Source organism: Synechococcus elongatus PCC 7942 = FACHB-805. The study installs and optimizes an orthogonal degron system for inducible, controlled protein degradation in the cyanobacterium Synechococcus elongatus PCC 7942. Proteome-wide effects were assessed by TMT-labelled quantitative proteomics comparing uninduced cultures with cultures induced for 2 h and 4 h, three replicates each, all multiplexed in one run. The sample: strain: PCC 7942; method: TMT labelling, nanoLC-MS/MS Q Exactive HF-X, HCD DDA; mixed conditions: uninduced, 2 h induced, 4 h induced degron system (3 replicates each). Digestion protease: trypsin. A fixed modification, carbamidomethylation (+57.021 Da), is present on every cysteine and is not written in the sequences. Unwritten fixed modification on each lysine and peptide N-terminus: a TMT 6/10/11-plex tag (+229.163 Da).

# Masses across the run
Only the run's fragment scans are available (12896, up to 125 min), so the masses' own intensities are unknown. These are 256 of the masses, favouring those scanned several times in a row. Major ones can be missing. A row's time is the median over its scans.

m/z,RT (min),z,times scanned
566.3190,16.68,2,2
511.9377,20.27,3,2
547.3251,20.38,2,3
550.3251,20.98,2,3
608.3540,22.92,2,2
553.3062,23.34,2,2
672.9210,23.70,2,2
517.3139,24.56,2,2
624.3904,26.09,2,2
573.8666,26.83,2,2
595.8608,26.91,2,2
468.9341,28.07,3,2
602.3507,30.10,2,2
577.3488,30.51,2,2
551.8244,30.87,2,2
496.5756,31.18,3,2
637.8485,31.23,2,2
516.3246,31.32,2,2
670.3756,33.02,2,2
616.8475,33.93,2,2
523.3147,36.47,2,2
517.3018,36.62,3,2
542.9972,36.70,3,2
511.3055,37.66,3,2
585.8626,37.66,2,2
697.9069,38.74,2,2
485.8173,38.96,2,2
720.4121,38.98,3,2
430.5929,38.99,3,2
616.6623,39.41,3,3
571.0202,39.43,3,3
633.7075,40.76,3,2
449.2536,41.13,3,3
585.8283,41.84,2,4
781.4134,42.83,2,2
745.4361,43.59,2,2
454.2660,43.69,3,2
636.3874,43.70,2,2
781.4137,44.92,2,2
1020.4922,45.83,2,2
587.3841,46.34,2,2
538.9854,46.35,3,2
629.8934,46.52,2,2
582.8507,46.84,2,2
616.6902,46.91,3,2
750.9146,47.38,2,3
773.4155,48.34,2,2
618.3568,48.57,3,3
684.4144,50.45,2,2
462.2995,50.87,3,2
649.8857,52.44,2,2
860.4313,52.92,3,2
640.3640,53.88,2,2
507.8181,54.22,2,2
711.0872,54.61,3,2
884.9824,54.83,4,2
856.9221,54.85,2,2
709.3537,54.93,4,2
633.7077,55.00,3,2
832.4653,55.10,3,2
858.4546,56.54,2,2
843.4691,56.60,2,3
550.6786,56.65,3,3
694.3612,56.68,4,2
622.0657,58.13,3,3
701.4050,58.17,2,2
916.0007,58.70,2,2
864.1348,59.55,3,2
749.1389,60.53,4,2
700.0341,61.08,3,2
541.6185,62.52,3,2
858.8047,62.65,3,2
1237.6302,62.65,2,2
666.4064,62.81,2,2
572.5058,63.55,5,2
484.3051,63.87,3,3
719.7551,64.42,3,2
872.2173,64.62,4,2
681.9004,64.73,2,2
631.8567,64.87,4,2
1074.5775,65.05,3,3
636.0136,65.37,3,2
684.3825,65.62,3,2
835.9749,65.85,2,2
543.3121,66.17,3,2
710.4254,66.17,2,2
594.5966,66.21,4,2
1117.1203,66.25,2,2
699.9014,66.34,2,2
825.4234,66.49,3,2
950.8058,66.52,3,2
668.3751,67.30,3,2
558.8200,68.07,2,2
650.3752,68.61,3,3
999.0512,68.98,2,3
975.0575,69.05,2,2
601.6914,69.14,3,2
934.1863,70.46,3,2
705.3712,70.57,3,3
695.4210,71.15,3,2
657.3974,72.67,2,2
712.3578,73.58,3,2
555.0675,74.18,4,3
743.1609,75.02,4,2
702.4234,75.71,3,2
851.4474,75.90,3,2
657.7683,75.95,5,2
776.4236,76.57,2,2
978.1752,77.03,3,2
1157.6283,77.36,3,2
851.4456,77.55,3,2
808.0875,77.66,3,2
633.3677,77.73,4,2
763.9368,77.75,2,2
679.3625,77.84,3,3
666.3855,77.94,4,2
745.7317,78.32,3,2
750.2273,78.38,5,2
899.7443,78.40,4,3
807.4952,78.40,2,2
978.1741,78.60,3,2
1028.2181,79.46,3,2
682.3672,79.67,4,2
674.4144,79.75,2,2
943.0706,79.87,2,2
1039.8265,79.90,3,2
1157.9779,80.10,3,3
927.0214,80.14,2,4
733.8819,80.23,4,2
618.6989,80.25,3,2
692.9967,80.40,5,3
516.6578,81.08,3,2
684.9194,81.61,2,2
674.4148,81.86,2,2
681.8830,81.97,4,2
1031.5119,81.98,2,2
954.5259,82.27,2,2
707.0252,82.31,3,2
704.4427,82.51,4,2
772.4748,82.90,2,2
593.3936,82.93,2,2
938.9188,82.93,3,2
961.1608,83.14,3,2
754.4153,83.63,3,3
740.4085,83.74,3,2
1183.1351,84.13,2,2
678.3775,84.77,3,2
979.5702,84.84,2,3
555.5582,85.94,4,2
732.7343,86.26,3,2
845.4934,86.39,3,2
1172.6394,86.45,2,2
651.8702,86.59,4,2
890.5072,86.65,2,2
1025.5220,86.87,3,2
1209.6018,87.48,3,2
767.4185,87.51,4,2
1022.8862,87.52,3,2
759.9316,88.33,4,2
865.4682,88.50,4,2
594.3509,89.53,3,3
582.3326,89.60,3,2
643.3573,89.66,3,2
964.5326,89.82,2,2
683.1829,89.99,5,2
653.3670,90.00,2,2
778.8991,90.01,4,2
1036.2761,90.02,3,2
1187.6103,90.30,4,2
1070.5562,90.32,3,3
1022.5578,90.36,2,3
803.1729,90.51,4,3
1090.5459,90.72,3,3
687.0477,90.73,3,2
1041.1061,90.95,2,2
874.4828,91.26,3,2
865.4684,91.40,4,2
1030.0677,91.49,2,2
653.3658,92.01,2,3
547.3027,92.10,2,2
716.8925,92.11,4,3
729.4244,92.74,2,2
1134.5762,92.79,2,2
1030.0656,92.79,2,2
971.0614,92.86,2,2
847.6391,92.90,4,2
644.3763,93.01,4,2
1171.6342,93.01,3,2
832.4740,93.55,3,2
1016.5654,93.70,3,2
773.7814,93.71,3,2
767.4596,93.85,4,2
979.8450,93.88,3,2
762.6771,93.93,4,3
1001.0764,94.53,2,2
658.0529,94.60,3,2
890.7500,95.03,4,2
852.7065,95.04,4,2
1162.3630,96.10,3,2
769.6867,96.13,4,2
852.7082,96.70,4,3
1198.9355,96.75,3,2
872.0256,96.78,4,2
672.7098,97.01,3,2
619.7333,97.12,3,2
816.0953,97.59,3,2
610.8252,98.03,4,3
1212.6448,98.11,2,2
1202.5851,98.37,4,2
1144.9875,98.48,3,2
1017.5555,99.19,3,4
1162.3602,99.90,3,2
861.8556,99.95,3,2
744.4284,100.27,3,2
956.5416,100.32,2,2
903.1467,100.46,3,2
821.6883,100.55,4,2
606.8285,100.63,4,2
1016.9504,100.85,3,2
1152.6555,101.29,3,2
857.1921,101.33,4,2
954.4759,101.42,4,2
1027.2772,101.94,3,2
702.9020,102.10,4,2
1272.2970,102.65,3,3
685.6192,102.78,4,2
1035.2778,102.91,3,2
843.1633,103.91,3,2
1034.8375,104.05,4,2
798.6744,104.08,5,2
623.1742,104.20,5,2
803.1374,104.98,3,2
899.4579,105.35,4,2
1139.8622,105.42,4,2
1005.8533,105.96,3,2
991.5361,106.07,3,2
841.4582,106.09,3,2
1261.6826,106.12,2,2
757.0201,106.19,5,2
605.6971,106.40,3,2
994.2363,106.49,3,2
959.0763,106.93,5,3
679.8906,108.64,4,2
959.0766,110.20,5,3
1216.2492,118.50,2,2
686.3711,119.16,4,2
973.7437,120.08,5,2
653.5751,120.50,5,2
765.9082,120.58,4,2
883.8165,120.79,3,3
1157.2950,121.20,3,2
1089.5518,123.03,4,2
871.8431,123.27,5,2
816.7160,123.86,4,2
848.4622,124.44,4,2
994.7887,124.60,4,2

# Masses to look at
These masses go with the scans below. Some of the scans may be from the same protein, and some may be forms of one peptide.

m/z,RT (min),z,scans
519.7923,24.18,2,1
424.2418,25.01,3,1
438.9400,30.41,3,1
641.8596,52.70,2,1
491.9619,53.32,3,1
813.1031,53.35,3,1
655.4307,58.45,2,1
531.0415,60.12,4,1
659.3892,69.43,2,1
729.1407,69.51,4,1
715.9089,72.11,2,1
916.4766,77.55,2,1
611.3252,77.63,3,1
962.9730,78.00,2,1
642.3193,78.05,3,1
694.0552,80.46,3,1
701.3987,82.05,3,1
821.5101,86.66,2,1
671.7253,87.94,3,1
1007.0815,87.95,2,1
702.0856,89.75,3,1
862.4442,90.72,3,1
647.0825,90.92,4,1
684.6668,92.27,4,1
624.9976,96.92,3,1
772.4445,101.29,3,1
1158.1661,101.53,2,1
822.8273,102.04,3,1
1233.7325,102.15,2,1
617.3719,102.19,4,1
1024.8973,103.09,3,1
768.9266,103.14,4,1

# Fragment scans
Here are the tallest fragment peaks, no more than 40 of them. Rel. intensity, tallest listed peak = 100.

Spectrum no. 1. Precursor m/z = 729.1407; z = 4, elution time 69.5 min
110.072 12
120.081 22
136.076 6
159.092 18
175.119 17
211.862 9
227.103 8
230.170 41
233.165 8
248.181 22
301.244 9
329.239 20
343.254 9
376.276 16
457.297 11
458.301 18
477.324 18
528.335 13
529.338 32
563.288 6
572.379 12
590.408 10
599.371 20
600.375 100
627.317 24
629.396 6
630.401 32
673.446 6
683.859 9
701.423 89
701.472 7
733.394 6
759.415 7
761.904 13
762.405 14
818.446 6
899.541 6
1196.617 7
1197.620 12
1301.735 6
Rank 1: DREGGLHMQIVGLWEPEM(ox)LTK
Est. probability: 90%
Runners-up: -
Source protein: Uncharacterized protein (Synpcc7942_2281, Q31KV8)
Identified fragments:
- 110.07: Imm-H
- 159.09: Imm-W
- 230.17: cleaved tag
- 376.28: y1
- 477.32: y2
- 563.29: b8^2+
- 590.41: y3
- 627.32: b9^2+
- 673.45: y4-64
- 683.86: b10^2+
- 733.39: b11^2+
- 761.90: b12^2+
- 762.41: b12^2+ iso1
- 818.45: b13^2+
- 899.54: y6-64

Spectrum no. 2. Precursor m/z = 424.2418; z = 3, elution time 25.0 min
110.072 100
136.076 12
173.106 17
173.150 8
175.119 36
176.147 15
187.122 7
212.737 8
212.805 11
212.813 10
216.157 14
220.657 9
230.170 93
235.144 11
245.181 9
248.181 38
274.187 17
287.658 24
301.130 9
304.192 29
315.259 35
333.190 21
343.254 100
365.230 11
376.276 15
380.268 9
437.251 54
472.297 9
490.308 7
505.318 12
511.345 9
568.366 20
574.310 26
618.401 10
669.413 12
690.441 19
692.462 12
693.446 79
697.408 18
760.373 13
Rank 1: IPAGEHYVR
Est. probability: 99%
Runners-up: -
Source protein: NAD(P)H-quinone oxidoreductase subunit H (ndhH, Q31ME6)
Identified fragments:
- 110.07: Imm-H
- 136.08: Imm-Y
- 175.12: y1
- 230.17: cleaved tag
- 274.19: y2
- 287.66: y4^2+
- 301.13: internal-HY
- 315.26: a1
- 343.25: b1
- 437.25: y3
- 511.35: b3
- 568.37: b4
- 574.31: y4
- 669.41: a5
- 697.41: b5
- 760.37: y6

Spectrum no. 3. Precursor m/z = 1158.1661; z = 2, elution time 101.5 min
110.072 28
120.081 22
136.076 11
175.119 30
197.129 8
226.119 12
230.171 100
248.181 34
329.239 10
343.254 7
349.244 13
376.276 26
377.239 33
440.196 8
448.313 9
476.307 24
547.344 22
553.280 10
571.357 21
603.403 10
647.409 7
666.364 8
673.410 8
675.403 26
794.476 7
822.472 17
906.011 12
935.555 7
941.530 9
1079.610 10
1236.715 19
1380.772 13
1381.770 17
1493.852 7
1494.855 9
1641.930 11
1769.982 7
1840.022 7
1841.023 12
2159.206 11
Rank 1: FVAQFIGSPPMNLIPVTVR
Est. probability: 99%
Runners-up: -
Source protein: ATPase (Synpcc7942_0960, Q31PM9)
Identified fragments:
- 120.08: Imm-F
- 175.12: y1
- 197.13: internal-PV
- 230.17: cleaved tag
- 349.24: a1
- 377.24: b1
- 440.20: internal-PPMN
- 448.31: a2
- 476.31: b2
- 547.34: b3
- 553.28: internal-PPMNL
- 571.36: y5
- 647.41: a4
- 666.36: internal-PPMNLI
- 675.40: b4
- 794.48: a5
- 822.47: b5
- 935.56: b6
- 1079.61: b8
- 1236.72: y11
- 1380.77: y13
- 1381.77: y13 iso1
- 1493.85: y14
- 1494.86: y14 iso1
- 1840.02: y17
- 1841.02: y17 iso1

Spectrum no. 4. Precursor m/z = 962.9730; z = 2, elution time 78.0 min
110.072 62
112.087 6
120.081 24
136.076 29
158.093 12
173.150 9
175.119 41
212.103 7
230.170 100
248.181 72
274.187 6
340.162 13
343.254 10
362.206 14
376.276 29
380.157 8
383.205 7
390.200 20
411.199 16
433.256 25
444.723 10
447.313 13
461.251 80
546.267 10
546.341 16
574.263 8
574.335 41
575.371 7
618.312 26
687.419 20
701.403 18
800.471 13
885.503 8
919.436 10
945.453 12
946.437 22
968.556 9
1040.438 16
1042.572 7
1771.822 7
Rank 1: CIDFCDYFQAK
Est. probability: 99%
Runners-up: -
Source protein: NAD(P)H-quinone oxidoreductase subunit H (ndhH, Q31ME6)
Identified fragments:
- 120.08: Imm-F
- 136.08: Imm-Y
- 230.17: cleaved tag
- 362.21: a1
- 376.28: y1
- 390.20: b1
- 447.31: y2
- 575.37: y3
- 618.31: b3
- 885.50: y5
- 1040.44: b6

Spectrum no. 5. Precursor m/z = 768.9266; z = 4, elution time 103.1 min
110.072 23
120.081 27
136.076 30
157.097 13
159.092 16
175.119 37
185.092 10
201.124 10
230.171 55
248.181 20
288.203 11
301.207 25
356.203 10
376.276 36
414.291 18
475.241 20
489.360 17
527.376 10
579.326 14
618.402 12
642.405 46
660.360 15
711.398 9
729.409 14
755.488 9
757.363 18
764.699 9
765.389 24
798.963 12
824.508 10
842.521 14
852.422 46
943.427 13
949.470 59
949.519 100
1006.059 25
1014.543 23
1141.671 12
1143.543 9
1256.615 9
Rank 1: AILDISLADDRLAWDLLPSGEYQLR
Est. probability: 90%
Runners-up: -
Source protein: Polyphosphate kinase (ppk, Q31MX3)
Identified fragments:
- 136.08: Imm-Y
- 157.10: internal-PS-28
- 159.09: Imm-W
- 175.12: y1
- 185.09: internal-PS
- 201.12: internal-IS
- 230.17: cleaved tag
- 288.20: y2
- 301.21: b1
- 414.29: b2
- 475.24: y8^2+
- 527.38: b3
- 579.33: y4
- 642.41: b4
- 755.49: b5
- 765.39: y6
- 798.96: b13^2+
- 824.51: b6-18
- 842.52: b6
- 852.42: y7
- 949.47: y8
- 949.52: b15^2+
- 1006.06: b16^2+
- 1141.67: b9

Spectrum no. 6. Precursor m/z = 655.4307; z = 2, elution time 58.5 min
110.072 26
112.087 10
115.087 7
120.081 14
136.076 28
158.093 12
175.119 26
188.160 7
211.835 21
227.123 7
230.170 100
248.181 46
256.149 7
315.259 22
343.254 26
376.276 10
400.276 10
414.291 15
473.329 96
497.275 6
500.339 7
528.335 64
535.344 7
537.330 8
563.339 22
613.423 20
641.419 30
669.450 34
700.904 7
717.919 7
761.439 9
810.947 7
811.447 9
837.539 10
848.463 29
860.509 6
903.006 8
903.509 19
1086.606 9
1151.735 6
Rank 1: LANIPVPK
Est. probability: 99%
Runners-up: -
Source protein: NAD(P)H-quinone oxidoreductase subunit H (ndhH, Q31ME6)
Identified fragments:
- 230.17: cleaved tag
- 315.26: a1
- 343.25: b1
- 376.28: y1
- 414.29: b2
- 473.33: y2
- 500.34: a3
- 528.34: b3
- 613.42: a4
- 641.42: b4
- 669.45: y4
- 837.54: b6
Likely co-fragmented peptide: IGYPTVVRPSYVLGGR [z=3] - y1 175.12, b2 400.28, b3 563.34, b5 761.44, y8 848.46, b6 860.51

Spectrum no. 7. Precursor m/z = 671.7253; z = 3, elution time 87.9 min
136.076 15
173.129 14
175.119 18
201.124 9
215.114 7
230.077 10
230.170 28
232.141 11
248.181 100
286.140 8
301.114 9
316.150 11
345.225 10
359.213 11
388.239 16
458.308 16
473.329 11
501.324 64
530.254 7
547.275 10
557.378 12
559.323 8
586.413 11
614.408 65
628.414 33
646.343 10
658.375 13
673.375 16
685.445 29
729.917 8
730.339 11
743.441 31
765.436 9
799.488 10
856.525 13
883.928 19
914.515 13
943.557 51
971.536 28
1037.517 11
Rank 1: GTLIANDGVSLDAVLLGR
Est. probability: 99%
Runners-up: -
Source protein: Uncharacterized protein (Synpcc7942_2281, Q31KV8)
Identified fragments:
- 173.13: internal-SL-28
- 175.12: y1
- 201.12: internal-SL
- 215.11: y2-17
- 230.08: internal-ND
- 230.17: cleaved tag
- 232.14: y2
- 286.14: internal-DAV
- 301.11: internal-AND
- 316.15: internal-SLD
- 345.23: y3
- 388.24: b2
- 458.31: y4
- 473.33: a3
- 501.32: b3
- 557.38: y5
- 586.41: a4
- 614.41: b4
- 628.41: y6
- 685.45: b5
- 743.44: y7
- 799.49: b6
- 856.53: y8
- 914.52: b7
- 943.56: y9
- 971.54: b8

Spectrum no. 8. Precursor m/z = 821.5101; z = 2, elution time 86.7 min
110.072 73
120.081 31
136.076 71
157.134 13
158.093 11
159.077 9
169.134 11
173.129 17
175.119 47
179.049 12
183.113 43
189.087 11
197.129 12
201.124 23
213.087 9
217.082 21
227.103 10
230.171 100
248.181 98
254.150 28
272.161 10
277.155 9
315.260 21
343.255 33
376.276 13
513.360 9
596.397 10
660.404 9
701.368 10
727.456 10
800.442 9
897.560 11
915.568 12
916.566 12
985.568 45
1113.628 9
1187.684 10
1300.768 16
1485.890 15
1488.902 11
Rank 1: ILGVDAVIIGSVTR
Est. probability: 90%
Runners-up: -
Source protein: Curli production assembly/transport component CsgG (Synpcc7942_1695, Q31MJ4)
Identified fragments:
- 158.09: y1-17
- 175.12: y1
- 230.17: cleaved tag
- 315.26: a1
- 343.26: b1
- 513.36: b3
- 727.46: b5
- 897.56: b7
- 915.57: y9
- 916.57: y9 iso1

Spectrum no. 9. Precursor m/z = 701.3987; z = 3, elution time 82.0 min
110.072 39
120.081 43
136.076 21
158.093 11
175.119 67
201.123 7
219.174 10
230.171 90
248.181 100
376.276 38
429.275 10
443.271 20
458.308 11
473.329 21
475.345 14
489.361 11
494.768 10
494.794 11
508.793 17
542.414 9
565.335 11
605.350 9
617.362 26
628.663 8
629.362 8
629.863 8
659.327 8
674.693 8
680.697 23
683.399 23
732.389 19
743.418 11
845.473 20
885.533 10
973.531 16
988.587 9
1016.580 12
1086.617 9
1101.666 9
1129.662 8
Rank 1: VREVATMLQLDTLLDR
Est. probability: 90%
Runners-up: -
Source protein: ATPase (Synpcc7942_0960, Q31PM9)
Identified fragments:
- 158.09: y1-17
- 175.12: y1
- 230.17: cleaved tag
- 443.27: b6^2+
- 508.79: b7^2+
- 565.34: b8^2+
- 617.36: y5
- 629.36: b9^2+
- 629.86: b9^2+ iso1
- 732.39: y6
- 743.42: b11^2+
- 845.47: y7
- 885.53: b6
- 973.53: y8
- 988.59: a7
- 1016.58: b7
- 1086.62: y9
- 1101.67: a8
- 1129.66: b8

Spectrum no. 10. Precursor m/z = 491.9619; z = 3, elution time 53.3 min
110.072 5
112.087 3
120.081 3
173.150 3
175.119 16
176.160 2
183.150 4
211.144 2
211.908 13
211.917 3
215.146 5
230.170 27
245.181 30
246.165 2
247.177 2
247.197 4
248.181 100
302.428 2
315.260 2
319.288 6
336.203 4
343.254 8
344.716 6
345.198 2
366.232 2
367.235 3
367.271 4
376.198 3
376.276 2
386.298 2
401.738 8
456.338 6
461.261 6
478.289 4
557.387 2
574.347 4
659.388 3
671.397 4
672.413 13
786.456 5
Rank 1: LITDNPIFRR
Est. probability: 99%
Runners-up: -
Source protein: NAD(P)H-quinone oxidoreductase subunit H (ndhH, Q31ME6)
Identified fragments:
- 112.09: Imm-R-17
- 120.08: Imm-F
- 175.12: y1
- 230.17: cleaved tag
- 315.26: a1
- 336.20: y5-17^2+
- 343.25: b1
- 344.72: y5^2+
- 401.74: y6^2+
- 456.34: b2
- 461.26: y3-17
- 478.29: y3
- 557.39: b3
- 574.35: y4-17
- 671.40: y5-17
- 672.41: b4
- 786.46: b5

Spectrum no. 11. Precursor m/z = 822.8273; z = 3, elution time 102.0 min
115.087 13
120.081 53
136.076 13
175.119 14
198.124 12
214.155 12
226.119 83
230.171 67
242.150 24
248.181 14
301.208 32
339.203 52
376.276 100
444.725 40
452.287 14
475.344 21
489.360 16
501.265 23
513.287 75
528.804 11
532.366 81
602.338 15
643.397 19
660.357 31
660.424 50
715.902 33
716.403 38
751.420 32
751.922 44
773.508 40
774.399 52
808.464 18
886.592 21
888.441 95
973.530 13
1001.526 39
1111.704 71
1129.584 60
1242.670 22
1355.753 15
Rank 1: APDFNNLQILPQLLQGVK
Est. probability: 99%
Runners-up: -
Source protein: NAD(P)H-quinone oxidoreductase subunit H (ndhH, Q31ME6)
Identified fragments:
- 120.08: Imm-F
- 198.12: internal-PQ-28
- 214.16: internal-LQ-28
- 226.12: internal-PQ
- 230.17: cleaved tag
- 242.15: internal-LQ
- 301.21: b1
- 339.20: internal-LPQ
- 376.28: y1
- 452.29: internal-QILP
- 475.34: y2
- 513.29: b3
- 532.37: y3
- 643.40: y4-17
- 660.36: b4
- 660.42: y4
- 773.51: y5
- 774.40: b5
- 886.59: y6
- 888.44: b6
- 973.53: a7
- 1001.53: b7
- 1111.70: y8
- 1129.58: b8
- 1242.67: b9
- 1355.75: b10

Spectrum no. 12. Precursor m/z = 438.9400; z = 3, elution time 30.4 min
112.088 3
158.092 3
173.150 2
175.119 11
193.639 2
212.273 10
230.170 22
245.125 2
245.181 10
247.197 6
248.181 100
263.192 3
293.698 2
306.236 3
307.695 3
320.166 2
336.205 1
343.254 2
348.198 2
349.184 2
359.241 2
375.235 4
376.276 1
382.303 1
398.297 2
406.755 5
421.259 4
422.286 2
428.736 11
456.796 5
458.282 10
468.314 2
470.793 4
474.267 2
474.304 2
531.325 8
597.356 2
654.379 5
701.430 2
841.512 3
Rank 1: RVEGIGVISR
Est. probability: 99%
Runners-up: -
Source protein: NAD(P)H-quinone oxidoreductase subunit H (ndhH, Q31ME6)
Identified fragments:
- 112.09: Imm-R-17
- 158.09: y1-17
- 175.12: y1
- 193.64: b1^2+
- 230.17: cleaved tag
- 245.13: y2-17
- 307.70: b3^2+
- 336.21: b4^2+
- 375.24: y3
- 421.26: b6^2+
- 468.31: b2-17
- 470.79: b7^2+
- 474.30: y4
- 531.33: y5
- 597.36: b3-17
- 654.38: b4-17
- 701.43: y7
- 841.51: b6

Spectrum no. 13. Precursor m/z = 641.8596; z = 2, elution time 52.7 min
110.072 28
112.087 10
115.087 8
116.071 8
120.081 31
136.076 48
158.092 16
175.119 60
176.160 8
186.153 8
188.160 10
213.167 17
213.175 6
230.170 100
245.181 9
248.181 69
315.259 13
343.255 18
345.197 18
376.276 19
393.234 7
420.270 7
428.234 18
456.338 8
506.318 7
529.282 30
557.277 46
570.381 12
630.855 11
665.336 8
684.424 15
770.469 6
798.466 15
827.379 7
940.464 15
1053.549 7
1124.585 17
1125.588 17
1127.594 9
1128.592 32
Rank 1: LINNNYFR
Est. probability: 99%
Runners-up: -
Source protein: NAD(P)H-quinone oxidoreductase subunit H (ndhH, Q31ME6)
Identified fragments:
- 112.09: Imm-R-17
- 120.08: Imm-F
- 136.08: Imm-Y
- 158.09: y1-17
- 175.12: y1
- 230.17: cleaved tag
- 315.26: a1
- 343.26: b1
- 456.34: b2
- 570.38: b3
- 684.42: b4
- 770.47: a5
- 798.47: b5
- 827.38: y6
- 940.46: y7

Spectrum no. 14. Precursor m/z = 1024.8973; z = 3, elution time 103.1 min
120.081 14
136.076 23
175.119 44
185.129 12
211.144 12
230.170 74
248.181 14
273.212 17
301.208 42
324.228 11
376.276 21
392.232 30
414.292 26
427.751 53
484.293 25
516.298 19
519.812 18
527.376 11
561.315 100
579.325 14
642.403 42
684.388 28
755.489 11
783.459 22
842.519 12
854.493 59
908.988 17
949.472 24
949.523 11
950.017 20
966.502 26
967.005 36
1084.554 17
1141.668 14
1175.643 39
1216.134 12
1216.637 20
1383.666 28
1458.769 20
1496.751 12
Same neutral mass as scan 5, in a different charge state and at about the same time. Recurring here: scan 5's b4, b5, b6, b9, b15^2+, y1, y4 and y8.
Rank 1: AILDISLADDRLAWDLLPSGEYQLR
Est. probability: 99%
Runners-up: -
Source protein: Polyphosphate kinase (ppk, Q31MX3)
Identified fragments:
- 136.08: Imm-Y
- 175.12: y1
- 230.17: cleaved tag
- 273.21: a1
- 301.21: b1
- 324.23: internal-LLP
- 414.29: b2
- 527.38: b3
- 561.32: y4-18
- 579.33: y4
- 642.40: b4
- 755.49: b5
- 842.52: b6
- 908.99: y15^2+
- 949.47: y8
- 949.52: b15^2+
- 950.02: b15^2+ iso1
- 966.50: y16^2+
- 967.01: y16^2+ iso1
- 1141.67: b9
- 1175.64: y10
- 1216.13: y21^2+
- 1216.64: y21^2+ iso1

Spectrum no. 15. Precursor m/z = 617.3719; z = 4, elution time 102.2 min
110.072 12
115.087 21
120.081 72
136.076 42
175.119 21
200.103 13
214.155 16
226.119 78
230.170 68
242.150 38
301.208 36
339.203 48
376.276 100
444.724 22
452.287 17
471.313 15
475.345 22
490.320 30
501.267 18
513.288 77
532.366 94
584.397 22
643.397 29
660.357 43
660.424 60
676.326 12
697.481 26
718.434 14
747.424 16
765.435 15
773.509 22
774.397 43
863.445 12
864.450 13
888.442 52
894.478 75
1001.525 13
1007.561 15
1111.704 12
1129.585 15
Same neutral mass as scan 11, in a different charge state and at about the same time. Recurring here: scan 11's b7, b8, y1, y2, y3, y4, y5 and y8.
Rank 1: APDFNNLQILPQLLQGVK
Est. probability: 99%
Runners-up: -
Source protein: NAD(P)H-quinone oxidoreductase subunit H (ndhH, Q31ME6)
Identified fragments:
- 120.08: Imm-F
- 214.16: internal-LQ-28
- 226.12: internal-PQ
- 230.17: cleaved tag
- 242.15: internal-LQ
- 301.21: b1
- 339.20: internal-LPQ
- 376.28: y1
- 452.29: internal-QILP
- 475.35: y2
- 513.29: b3
- 532.37: y3
- 643.40: y4-17
- 660.36: b4
- 660.42: y4
- 773.51: y5
- 774.40: b5
- 888.44: b6
- 1001.53: b7
- 1111.70: y8
- 1129.59: b8

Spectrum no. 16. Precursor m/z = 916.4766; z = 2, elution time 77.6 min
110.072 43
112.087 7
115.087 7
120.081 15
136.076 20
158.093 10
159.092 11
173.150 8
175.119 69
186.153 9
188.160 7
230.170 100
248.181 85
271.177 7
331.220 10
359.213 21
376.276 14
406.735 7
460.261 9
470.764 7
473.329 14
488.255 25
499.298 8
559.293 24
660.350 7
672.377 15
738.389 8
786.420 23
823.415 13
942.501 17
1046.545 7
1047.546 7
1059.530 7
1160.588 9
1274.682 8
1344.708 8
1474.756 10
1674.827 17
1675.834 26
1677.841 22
Rank 1: EEALNWSLSGPMLR
Est. probability: 99%
Runners-up: -
Source protein: NAD(P)H-quinone oxidoreductase subunit H (ndhH, Q31ME6)
Identified fragments:
- 112.09: Imm-R-17
- 158.09: y1-17
- 159.09: Imm-W
- 175.12: y1
- 230.17: cleaved tag
- 271.18: y2-17
- 331.22: a1
- 359.21: b1
- 460.26: a2
- 488.26: b2
- 559.29: b3
- 660.35: y6
- 672.38: b4
- 786.42: b5
- 1046.55: y9
- 1047.55: y9 iso1
- 1059.53: b7
- 1160.59: y10
- 1344.71: y12

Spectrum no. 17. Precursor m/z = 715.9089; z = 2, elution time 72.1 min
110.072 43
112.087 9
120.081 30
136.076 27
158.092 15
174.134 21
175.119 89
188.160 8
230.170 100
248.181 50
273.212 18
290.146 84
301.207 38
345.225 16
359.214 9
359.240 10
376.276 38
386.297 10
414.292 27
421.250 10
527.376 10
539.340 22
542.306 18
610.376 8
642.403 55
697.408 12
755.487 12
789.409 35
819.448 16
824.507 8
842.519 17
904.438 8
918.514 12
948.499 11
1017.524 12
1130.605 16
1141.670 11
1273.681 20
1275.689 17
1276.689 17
Relative to scan 14, the neutral mass is about 1641.87 Da lighter. The peaks in common include scan 14's b1, b2, b3, b4, b5, b6, b9 and y1.
Rank 1: AILDISLADDR
Est. probability: 99%
Runners-up: -
Source protein: Polyphosphate kinase (ppk, Q31MX3)
Identified fragments:
- 112.09: Imm-R-17
- 158.09: y1-17
- 175.12: y1
- 230.17: cleaved tag
- 273.21: a1
- 290.15: y2
- 301.21: b1
- 386.30: a2
- 414.29: b2
- 527.38: b3
- 642.40: b4
- 755.49: b5
- 789.41: y7
- 824.51: b6-18
- 842.52: b6
- 904.44: y8
- 1017.52: y9
- 1130.61: y10
- 1141.67: b9

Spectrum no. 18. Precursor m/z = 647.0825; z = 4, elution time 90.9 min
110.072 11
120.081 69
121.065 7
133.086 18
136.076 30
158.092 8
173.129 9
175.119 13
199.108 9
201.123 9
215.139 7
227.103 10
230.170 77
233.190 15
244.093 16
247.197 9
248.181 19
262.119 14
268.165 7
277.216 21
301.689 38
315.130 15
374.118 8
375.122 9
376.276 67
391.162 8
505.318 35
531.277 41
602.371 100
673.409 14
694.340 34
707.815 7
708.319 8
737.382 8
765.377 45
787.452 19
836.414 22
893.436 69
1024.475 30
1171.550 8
Rank 1: WDYAAGMFNEAITVNAPEK
Est. probability: 99%
Runners-up: -
Source protein: NAD(P)H-quinone oxidoreductase subunit H (ndhH, Q31ME6)
Identified fragments:
- 120.08: Imm-F
- 136.08: Imm-Y
- 173.13: internal-TV-28
- 199.11: internal-PE-28
- 201.12: internal-TV
- 215.14: internal-IT
- 227.10: internal-PE
- 230.17: cleaved tag
- 244.09: internal-NE
- 262.12: internal-FN
- 301.69: y3^2+
- 315.13: internal-NEA
- 376.28: y1
- 391.16: internal-FNE
- 505.32: y2
- 531.28: b2
- 602.37: y3
- 673.41: y4
- 694.34: b3
- 737.38: a4
- 765.38: b4
- 787.45: y5
- 836.41: b5
- 893.44: b6
- 1024.48: b7
- 1171.55: b8

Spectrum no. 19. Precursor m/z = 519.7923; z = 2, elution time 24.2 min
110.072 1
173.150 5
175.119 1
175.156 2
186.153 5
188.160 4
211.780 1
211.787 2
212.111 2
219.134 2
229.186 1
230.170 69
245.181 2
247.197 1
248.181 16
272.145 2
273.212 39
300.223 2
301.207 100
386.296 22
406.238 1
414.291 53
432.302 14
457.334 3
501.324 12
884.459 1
Rank 1: IFSTGER
Est. probability: 60%
Runners-up: none of these, probability 40%
Source protein: Uncharacterized protein (Q54758), if the peptide is right
Identified fragments:
- 175.12: y1
- 230.17: cleaved tag

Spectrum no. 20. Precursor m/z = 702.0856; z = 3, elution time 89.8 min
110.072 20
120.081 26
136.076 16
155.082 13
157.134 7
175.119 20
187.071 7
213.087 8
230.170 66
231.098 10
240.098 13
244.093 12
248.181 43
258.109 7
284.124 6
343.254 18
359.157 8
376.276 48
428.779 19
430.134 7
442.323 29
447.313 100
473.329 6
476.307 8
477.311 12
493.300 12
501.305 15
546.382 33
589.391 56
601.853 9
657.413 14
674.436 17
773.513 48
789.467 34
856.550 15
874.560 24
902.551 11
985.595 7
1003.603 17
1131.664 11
Rank 1: LVFIATEQAIDQVAK
Est. probability: 99%
Runners-up: -
Source protein: Curli production assembly/transport component CsgG (Synpcc7942_1695, Q31MJ4)
Identified fragments:
- 120.08: Imm-F
- 213.09: internal-TE-18
- 230.17: cleaved tag
- 231.10: internal-TE
- 240.10: internal-EQ-18
- 244.09: internal-DQ
- 258.11: internal-EQ
- 343.25: b1
- 359.16: internal-TEQ
- 376.28: y1
- 442.32: b2
- 447.31: y2
- 546.38: y3
- 589.39: b3
- 657.41: y4-17
- 674.44: y4
- 773.51: b5
- 789.47: y5
- 856.55: b6-18
- 874.56: b6
- 902.55: y6
- 985.60: b7-18
- 1003.60: b7
- 1131.66: b8

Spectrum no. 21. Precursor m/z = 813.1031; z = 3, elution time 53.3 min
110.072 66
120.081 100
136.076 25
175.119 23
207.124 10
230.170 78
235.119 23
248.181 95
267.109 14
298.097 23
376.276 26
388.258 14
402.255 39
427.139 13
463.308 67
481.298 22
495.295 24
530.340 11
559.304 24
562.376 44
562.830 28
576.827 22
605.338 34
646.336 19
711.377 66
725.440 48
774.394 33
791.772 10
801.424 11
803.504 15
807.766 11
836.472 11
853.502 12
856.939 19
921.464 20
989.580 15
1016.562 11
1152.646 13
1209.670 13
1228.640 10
Rank 1: KSEWYGPDYQYVSK
Est. probability: 99%
Runners-up: -
Source protein: NAD(P)H-quinone oxidoreductase subunit H (ndhH, Q31ME6)
Identified fragments:
- 136.08: Imm-Y
- 230.17: cleaved tag
- 376.28: y1
- 402.26: b3^2+
- 463.31: y2
- 495.30: b4^2+
- 562.38: y3
- 576.83: b5^2+
- 605.34: b6^2+
- 711.38: b8^2+
- 725.44: y4
- 803.50: b3
- 836.47: y5-17
- 853.50: y5
- 856.94: b10^2+
- 989.58: b4
- 1016.56: y6
- 1152.65: b5
- 1209.67: b6
- 1228.64: y8

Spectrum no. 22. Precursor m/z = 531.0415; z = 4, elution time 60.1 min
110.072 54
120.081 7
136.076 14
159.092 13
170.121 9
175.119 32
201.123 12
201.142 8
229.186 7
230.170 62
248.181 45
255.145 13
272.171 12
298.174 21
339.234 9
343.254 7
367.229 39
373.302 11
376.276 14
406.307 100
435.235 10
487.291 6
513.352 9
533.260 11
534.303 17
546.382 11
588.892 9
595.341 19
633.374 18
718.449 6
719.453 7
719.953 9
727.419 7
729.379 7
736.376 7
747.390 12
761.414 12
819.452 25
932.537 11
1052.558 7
Rank 1: HIDLSQEHLWVVYPR
Est. probability: 99%
Runners-up: -
Source protein: Uncharacterized protein (Synpcc7942_2281, Q31KV8)
Identified fragments:
- 110.07: Imm-H
- 136.08: Imm-Y
- 159.09: Imm-W
- 175.12: y1
- 201.12: internal-LS
- 230.17: cleaved tag
- 255.15: y2-17
- 272.17: y2
- 298.17: b3^2+
- 339.23: a1
- 367.23: b1
- 435.24: y3
- 534.30: y4
- 595.34: b3
- 633.37: y5
- 736.38: b10-17^2+
- 819.45: y6
- 932.54: y7
- 1052.56: b7

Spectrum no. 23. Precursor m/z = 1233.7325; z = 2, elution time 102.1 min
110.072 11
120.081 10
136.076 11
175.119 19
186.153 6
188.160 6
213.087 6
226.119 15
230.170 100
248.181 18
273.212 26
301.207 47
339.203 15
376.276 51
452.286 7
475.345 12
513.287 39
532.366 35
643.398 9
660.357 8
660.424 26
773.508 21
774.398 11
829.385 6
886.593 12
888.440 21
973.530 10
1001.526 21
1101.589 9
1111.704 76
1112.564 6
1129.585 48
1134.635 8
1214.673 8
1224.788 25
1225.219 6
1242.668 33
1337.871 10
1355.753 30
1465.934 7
The same neutral mass as scan 15, at another charge and at about the same time. Shared peaks include scan 15's b7, b8, y1, y2, y3, y4, y5 and y8.
Rank 1: APDFNNLQILPQLLQGVK
Est. probability: 99%
Runners-up: -
Source protein: NAD(P)H-quinone oxidoreductase subunit H (ndhH, Q31ME6)
Identified fragments:
- 120.08: Imm-F
- 213.09: internal-PD
- 226.12: internal-PQ
- 230.17: cleaved tag
- 273.21: a1
- 301.21: b1
- 339.20: internal-LPQ
- 376.28: y1
- 452.29: internal-QILP
- 475.35: y2
- 513.29: b3
- 532.37: y3
- 643.40: y4-17
- 660.36: b4
- 660.42: y4
- 773.51: y5
- 774.40: b5
- 886.59: y6
- 888.44: b6
- 973.53: a7
- 1001.53: b7
- 1101.59: a8
- 1111.70: y8
- 1112.56: b8-17
- 1129.59: b8
- 1214.67: a9
- 1224.79: y9
- 1225.22: precursor-17^2+
- 1242.67: b9
- 1337.87: y10
- 1355.75: b10
- 1465.93: y11

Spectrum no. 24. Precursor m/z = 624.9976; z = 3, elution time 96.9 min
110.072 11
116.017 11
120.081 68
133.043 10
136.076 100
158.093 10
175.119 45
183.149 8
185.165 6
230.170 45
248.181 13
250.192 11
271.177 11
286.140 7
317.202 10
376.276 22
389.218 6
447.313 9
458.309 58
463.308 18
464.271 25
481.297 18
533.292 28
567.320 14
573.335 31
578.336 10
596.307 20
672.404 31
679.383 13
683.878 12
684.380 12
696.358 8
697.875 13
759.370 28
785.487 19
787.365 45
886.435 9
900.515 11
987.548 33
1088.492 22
Rank 1: SFCYVSDLVDGLIR
Est. probability: 99%
Runners-up: -
Source protein: UDP-glucuronate decarboxylase (Synpcc7942_1149, Q31P40)
Identified fragments:
- 120.08: Imm-F
- 133.04: Imm-C(cam)
- 136.08: Imm-Y
- 158.09: y1-17
- 175.12: y1
- 230.17: cleaved tag
- 271.18: y2-17
- 286.14: internal-DGL
- 317.20: b1
- 458.31: y4
- 464.27: b2
- 573.34: y5
- 596.31: a3
- 672.40: y6
- 696.36: y12-18^2+
- 759.37: a4
- 785.49: y7
- 787.37: b4
- 886.44: b5
- 900.52: y8
- 987.55: y9
- 1088.49: b7

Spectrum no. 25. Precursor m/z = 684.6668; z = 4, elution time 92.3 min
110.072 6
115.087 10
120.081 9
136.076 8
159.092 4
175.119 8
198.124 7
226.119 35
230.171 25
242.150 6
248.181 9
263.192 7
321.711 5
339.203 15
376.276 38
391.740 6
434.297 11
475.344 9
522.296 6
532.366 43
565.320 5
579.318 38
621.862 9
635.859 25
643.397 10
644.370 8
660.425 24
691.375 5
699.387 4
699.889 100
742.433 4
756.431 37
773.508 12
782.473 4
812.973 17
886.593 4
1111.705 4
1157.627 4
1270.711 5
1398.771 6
Against scan 11, this peptide measures about 269.18 Da heavier. Shared peaks include scan 11's y1, y2, y3, y4, y5, y6 and y8. Shifted by that mass: that scan's b3 to 782.47 (b5 here), b6 to 1157.63 (b8 here), b7 to 1270.71 (b9 here), b8 to 1398.77 (b10 here).
Rank 1: IRAPDFNNLQILPQLLQGVK
Est. probability: 99%
Runners-up: -
Source protein: NAD(P)H-quinone oxidoreductase subunit H (ndhH, Q31ME6)
Identified fragments:
- 120.08: Imm-F
- 198.12: internal-PQ-28
- 226.12: internal-PQ
- 230.17: cleaved tag
- 242.15: internal-LQ
- 339.20: internal-LPQ
- 376.28: y1
- 391.74: b5^2+
- 475.34: y2
- 522.30: b7^2+
- 532.37: y3
- 579.32: b8^2+
- 635.86: b9^2+
- 643.40: y4-17
- 660.43: y4
- 691.38: b10-17^2+
- 699.89: b10^2+
- 756.43: b11^2+
- 773.51: y5
- 782.47: b5
- 812.97: b12^2+
- 886.59: y6
- 1111.71: y8
- 1157.63: b8
- 1270.71: b9
- 1398.77: b10

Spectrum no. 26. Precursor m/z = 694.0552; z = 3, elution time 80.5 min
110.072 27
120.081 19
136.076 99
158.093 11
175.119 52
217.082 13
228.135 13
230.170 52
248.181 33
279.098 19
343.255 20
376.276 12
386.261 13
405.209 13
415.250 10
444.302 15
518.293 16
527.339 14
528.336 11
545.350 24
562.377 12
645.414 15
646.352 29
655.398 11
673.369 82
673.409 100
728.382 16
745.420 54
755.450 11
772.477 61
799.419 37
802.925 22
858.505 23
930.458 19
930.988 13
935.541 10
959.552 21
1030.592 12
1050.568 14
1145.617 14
Rank 1: LTTQVYDATLVQLTER
Est. probability: 99%
Runners-up: -
Source protein: NAD(P)H-quinone oxidoreductase chain 4 2 (ndhD2, Q31LR3)
Identified fragments:
- 136.08: Imm-Y
- 158.09: y1-17
- 175.12: y1
- 228.14: internal-QV
- 230.17: cleaved tag
- 279.10: internal-YD
- 343.26: b1
- 405.21: y3
- 444.30: b2
- 518.29: y4
- 527.34: b3-18
- 545.35: b3
- 645.41: a4
- 646.35: y5
- 655.40: b4-18
- 673.41: b4
- 745.42: y6
- 755.45: b5-17
- 772.48: b5
- 858.51: y7
- 935.54: b6
- 959.55: y8
- 1030.59: y9
- 1050.57: b7
- 1145.62: y10

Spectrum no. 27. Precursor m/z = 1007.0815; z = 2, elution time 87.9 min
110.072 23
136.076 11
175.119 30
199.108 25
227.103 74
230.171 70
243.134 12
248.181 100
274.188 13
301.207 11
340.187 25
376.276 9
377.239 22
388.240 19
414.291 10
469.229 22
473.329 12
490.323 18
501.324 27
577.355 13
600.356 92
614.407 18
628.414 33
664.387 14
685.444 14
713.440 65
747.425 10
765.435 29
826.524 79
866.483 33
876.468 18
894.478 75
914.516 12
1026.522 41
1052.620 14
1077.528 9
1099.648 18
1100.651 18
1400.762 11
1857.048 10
The same neutral mass as scan 7, at another charge and at about the same time. Shared peaks include scan 7's b2, b3, b4, b5, b7, y1 and y6.
Rank 1: GTLIANDGVSLDAVLLGR
Est. probability: 90%
Runners-up: -
Source protein: Uncharacterized protein (Synpcc7942_2281, Q31KV8)
Identified fragments:
- 175.12: y1
- 230.17: cleaved tag
- 388.24: b2
- 473.33: a3
- 501.32: b3
- 614.41: b4
- 628.41: y6
- 685.44: b5
- 914.52: b7
- 1099.65: y11
- 1100.65: y11 iso1

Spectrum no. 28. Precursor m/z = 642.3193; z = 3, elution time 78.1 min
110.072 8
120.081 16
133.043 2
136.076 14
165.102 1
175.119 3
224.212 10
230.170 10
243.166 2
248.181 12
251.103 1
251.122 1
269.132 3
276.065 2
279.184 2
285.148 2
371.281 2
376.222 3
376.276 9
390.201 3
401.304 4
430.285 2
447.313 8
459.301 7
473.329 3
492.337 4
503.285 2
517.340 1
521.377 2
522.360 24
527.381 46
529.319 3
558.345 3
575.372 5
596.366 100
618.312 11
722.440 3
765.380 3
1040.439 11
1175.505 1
The same neutral mass as scan 4, in a different charge state and at about the same time. Recurring here: that scan's b1, b3, b6, y1, y2 and y3.
Rank 1: CIDFCDYFQAK
Est. probability: 99%
Runners-up: -
Source protein: NAD(P)H-quinone oxidoreductase subunit H (ndhH, Q31ME6)
Identified fragments:
- 120.08: Imm-F
- 133.04: Imm-C(cam)
- 136.08: Imm-Y
- 230.17: cleaved tag
- 376.28: y1
- 390.20: b1
- 430.29: y2-17
- 447.31: y2
- 503.29: b2
- 558.35: y3-17
- 575.37: y3
- 618.31: b3
- 722.44: y4
- 765.38: b4
- 1040.44: b6

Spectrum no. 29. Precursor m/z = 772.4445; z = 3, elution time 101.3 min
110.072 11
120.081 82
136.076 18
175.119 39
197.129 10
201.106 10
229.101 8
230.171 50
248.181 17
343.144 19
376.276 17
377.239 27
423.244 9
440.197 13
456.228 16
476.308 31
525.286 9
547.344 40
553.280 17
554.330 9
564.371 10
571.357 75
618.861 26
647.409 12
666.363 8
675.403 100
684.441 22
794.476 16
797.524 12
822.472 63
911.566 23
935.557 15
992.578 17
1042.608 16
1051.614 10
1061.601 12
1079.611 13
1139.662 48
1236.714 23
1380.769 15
The same neutral mass as scan 3, at another charge and at about the same time. Recurring here: that scan's b4, b5, b6, b8, y1, y5, y11 and y13.
Rank 1: FVAQFIGSPPMNLIPVTVR
Est. probability: 99%
Runners-up: -
Source protein: ATPase (Synpcc7942_0960, Q31PM9)
Identified fragments:
- 120.08: Imm-F
- 175.12: y1
- 197.13: internal-PV
- 201.11: internal-PM-28
- 229.10: internal-PM
- 230.17: cleaved tag
- 343.14: internal-PMN
- 377.24: b1
- 440.20: internal-PPMN
- 456.23: internal-PMNL
- 476.31: b2
- 547.34: b3
- 553.28: internal-PPMNL
- 554.33: y5-17
- 571.36: y5
- 618.86: y11^2+
- 647.41: a4
- 666.36: internal-PPMNLI
- 675.40: b4
- 684.44: y6
- 794.48: a5
- 797.52: y7
- 822.47: b5
- 911.57: y8
- 935.56: b6
- 992.58: b7
- 1042.61: y9
- 1051.61: a8
- 1061.60: b8-18
- 1079.61: b8
- 1139.66: y10
- 1236.71: y11
- 1380.77: y13

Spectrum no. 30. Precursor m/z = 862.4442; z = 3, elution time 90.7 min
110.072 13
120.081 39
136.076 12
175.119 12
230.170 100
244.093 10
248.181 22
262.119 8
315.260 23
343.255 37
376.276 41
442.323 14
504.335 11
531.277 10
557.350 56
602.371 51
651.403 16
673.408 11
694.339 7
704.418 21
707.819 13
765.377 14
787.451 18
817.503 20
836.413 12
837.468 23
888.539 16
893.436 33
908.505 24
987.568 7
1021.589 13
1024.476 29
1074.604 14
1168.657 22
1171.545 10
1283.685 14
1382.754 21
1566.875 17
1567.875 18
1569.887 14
Same neutral mass as scan 18, in a different charge state and at about the same time. Recurring here: that scan's b5, b6, b7, b8, y1, y3, y4 and y5.
Rank 1: WDYAAGMFNEAITVNAPEK
Est. probability: 99%
Runners-up: -
Source protein: NAD(P)H-quinone oxidoreductase subunit H (ndhH, Q31ME6)
Identified fragments:
- 120.08: Imm-F
- 136.08: Imm-Y
- 230.17: cleaved tag
- 376.28: y1
- 531.28: b2
- 602.37: y3
- 673.41: y4
- 694.34: b3
- 765.38: b4
- 787.45: y5
- 836.41: b5
- 893.44: b6
- 987.57: y7
- 1024.48: b7
- 1171.55: b8
Likely co-fragmented peptide: IVDFLAGEFQK [z=2] - b2 442.32, y2 504.34, b3 557.35, y3 651.40, b4 704.42, b5 817.50, y5 837.47, b6 888.54, y6 908.51, y7 1021.59, b8 1074.60, y8 1168.66, y9 1283.69, y10 1382.75

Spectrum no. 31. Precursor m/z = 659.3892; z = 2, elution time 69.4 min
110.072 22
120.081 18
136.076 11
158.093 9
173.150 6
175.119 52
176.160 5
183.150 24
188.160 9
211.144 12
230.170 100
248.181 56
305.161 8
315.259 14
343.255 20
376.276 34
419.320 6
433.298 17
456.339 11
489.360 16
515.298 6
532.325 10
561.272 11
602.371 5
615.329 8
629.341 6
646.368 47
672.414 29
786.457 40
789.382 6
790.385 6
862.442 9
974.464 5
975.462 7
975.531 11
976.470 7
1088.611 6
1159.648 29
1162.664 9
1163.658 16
Compared with scan 10, the neutral mass is about 156.10 Da lighter. The peaks in common include that scan's b1, b2, b4, b5 and y1.
Rank 1: LITDNPIFR
Est. probability: 99%
Runners-up: -
Source protein: NAD(P)H-quinone oxidoreductase subunit H (ndhH, Q31ME6)
Identified fragments:
- 120.08: Imm-F
- 158.09: y1-17
- 175.12: y1
- 183.15: internal-PI-28
- 211.14: internal-PI
- 230.17: cleaved tag
- 305.16: y2-17
- 315.26: a1
- 343.26: b1
- 456.34: b2
- 515.30: y4-17
- 532.33: y4
- 629.34: y5-17
- 646.37: y5
- 672.41: b4
- 786.46: b5
- 862.44: y7
- 975.53: y8

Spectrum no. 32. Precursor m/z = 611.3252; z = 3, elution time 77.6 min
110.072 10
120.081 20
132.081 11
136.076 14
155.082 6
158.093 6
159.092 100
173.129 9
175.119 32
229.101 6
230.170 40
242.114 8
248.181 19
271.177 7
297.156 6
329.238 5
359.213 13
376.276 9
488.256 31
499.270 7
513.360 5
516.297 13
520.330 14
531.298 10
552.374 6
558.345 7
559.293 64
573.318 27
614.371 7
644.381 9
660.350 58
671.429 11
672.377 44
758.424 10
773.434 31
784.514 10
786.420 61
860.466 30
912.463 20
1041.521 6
The same neutral mass as scan 16, at another charge and at about the same time. Shared peaks include that scan's b1, b2, b3, b4, b5, y1 and y6.
Rank 1: EEALNWSLSGPMLR
Est. probability: 99%
Runners-up: -
Source protein: NAD(P)H-quinone oxidoreductase subunit H (ndhH, Q31ME6)
Identified fragments:
- 155.08: internal-GP
- 158.09: y1-17
- 159.09: Imm-W
- 175.12: y1
- 229.10: internal-PM
- 230.17: cleaved tag
- 242.11: internal-SGP
- 271.18: y2-17
- 359.21: b1
- 488.26: b2
- 499.27: y4-17
- 516.30: y4
- 531.30: a3
- 559.29: b3
- 573.32: y5
- 644.38: a4
- 660.35: y6
- 672.38: b4
- 758.42: a5
- 773.43: y7
- 786.42: b5
- 860.47: y8
- 1041.52: b7-18

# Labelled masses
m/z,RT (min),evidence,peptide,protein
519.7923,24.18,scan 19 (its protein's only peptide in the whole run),IFSTGER (uncertain),"Uncharacterized protein (Q54758), if the peptide is right (rests on one peptide)"
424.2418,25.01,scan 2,IPAGEHYVR,ndhH
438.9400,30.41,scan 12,RVEGIGVISR,ndhH
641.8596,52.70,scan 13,LINNNYFR,ndhH
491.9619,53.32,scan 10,LITDNPIFRR,ndhH
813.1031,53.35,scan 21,KSEWYGPDYQYVSK,ndhH
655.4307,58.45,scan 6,LANIPVPK,ndhH
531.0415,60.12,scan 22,HIDLSQEHLWVVYPR,Uncharacterized protein (Q31KV8)
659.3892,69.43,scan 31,LITDNPIFR,ndhH
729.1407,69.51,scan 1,DREGGLHMQIVGLWEPEM(ox)LTK,Uncharacterized protein (Q31KV8)
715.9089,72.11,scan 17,AILDISLADDR,ppk
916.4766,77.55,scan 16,EEALNWSLSGPMLR,ndhH
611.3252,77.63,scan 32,EEALNWSLSGPMLR,ndhH
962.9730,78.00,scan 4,CIDFCDYFQAK,ndhH
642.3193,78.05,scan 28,CIDFCDYFQAK,ndhH
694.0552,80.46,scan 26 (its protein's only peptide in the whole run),LTTQVYDATLVQLTER,ndhD2 (rests on one peptide)
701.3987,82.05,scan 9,VREVATMLQLDTLLDR,ATPase (Q31PM9)
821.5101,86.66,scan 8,ILGVDAVIIGSVTR,Curli production assembly/transport component CsgG (Q31MJ4)
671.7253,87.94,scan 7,GTLIANDGVSLDAVLLGR,Uncharacterized protein (Q31KV8)
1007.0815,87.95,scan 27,GTLIANDGVSLDAVLLGR,Uncharacterized protein (Q31KV8)
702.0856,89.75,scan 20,LVFIATEQAIDQVAK,Curli production assembly/transport component CsgG (Q31MJ4)
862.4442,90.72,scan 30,WDYAAGMFNEAITVNAPEK,ndhH
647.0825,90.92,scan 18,WDYAAGMFNEAITVNAPEK,ndhH
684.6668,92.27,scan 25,IRAPDFNNLQILPQLLQGVK,ndhH
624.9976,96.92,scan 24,SFCYVSDLVDGLIR,UDP-glucuronate decarboxylase (Q31P40)
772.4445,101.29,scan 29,FVAQFIGSPPMNLIPVTVR,ATPase (Q31PM9)
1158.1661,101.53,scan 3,FVAQFIGSPPMNLIPVTVR,ATPase (Q31PM9)
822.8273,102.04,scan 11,APDFNNLQILPQLLQGVK,ndhH
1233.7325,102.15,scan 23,APDFNNLQILPQLLQGVK,ndhH
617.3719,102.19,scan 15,APDFNNLQILPQLLQGVK,ndhH
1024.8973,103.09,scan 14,AILDISLADDRLAWDLLPSGEYQLR,ppk
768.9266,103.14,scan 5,AILDISLADDRLAWDLLPSGEYQLR,ppk

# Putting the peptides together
- Scans 1, 7, 22 and 27: 3 peptides of Uncharacterized protein (Synpcc7942_2281, Q31KV8). These scans cover residues 81-98, 106-120 and 123-143 of its 318 residues.
- Scans 2, 4, 6, 10, 11, 12, 13, 15, 16, 18, 21, 23, 25, 28, 30, 31 and 32: 12 peptides of NAD(P)H-quinone oxidoreductase subunit H (ndhH, Q31ME6). These scans cover residues 70-96, 153-160, 176-186, 193-226, 301-314, 322-330 and 355-374 of its 394 residues.
- Scans 3, 9 and 29: 2 peptides of ATPase (Synpcc7942_0960, Q31PM9). These scans cover residues 169-184 and 284-302 of its 417 residues.
- Scans 5, 14 and 17: 2 peptides of Polyphosphate kinase (ppk, Q31MX3). These scans cover residues 684-708 of its 731 residues.
- Scans 8 and 20: 2 peptides of Curli production assembly/transport component CsgG (Synpcc7942_1695, Q31MJ4). These scans cover residues 125-138 and 213-227 of its 332 residues.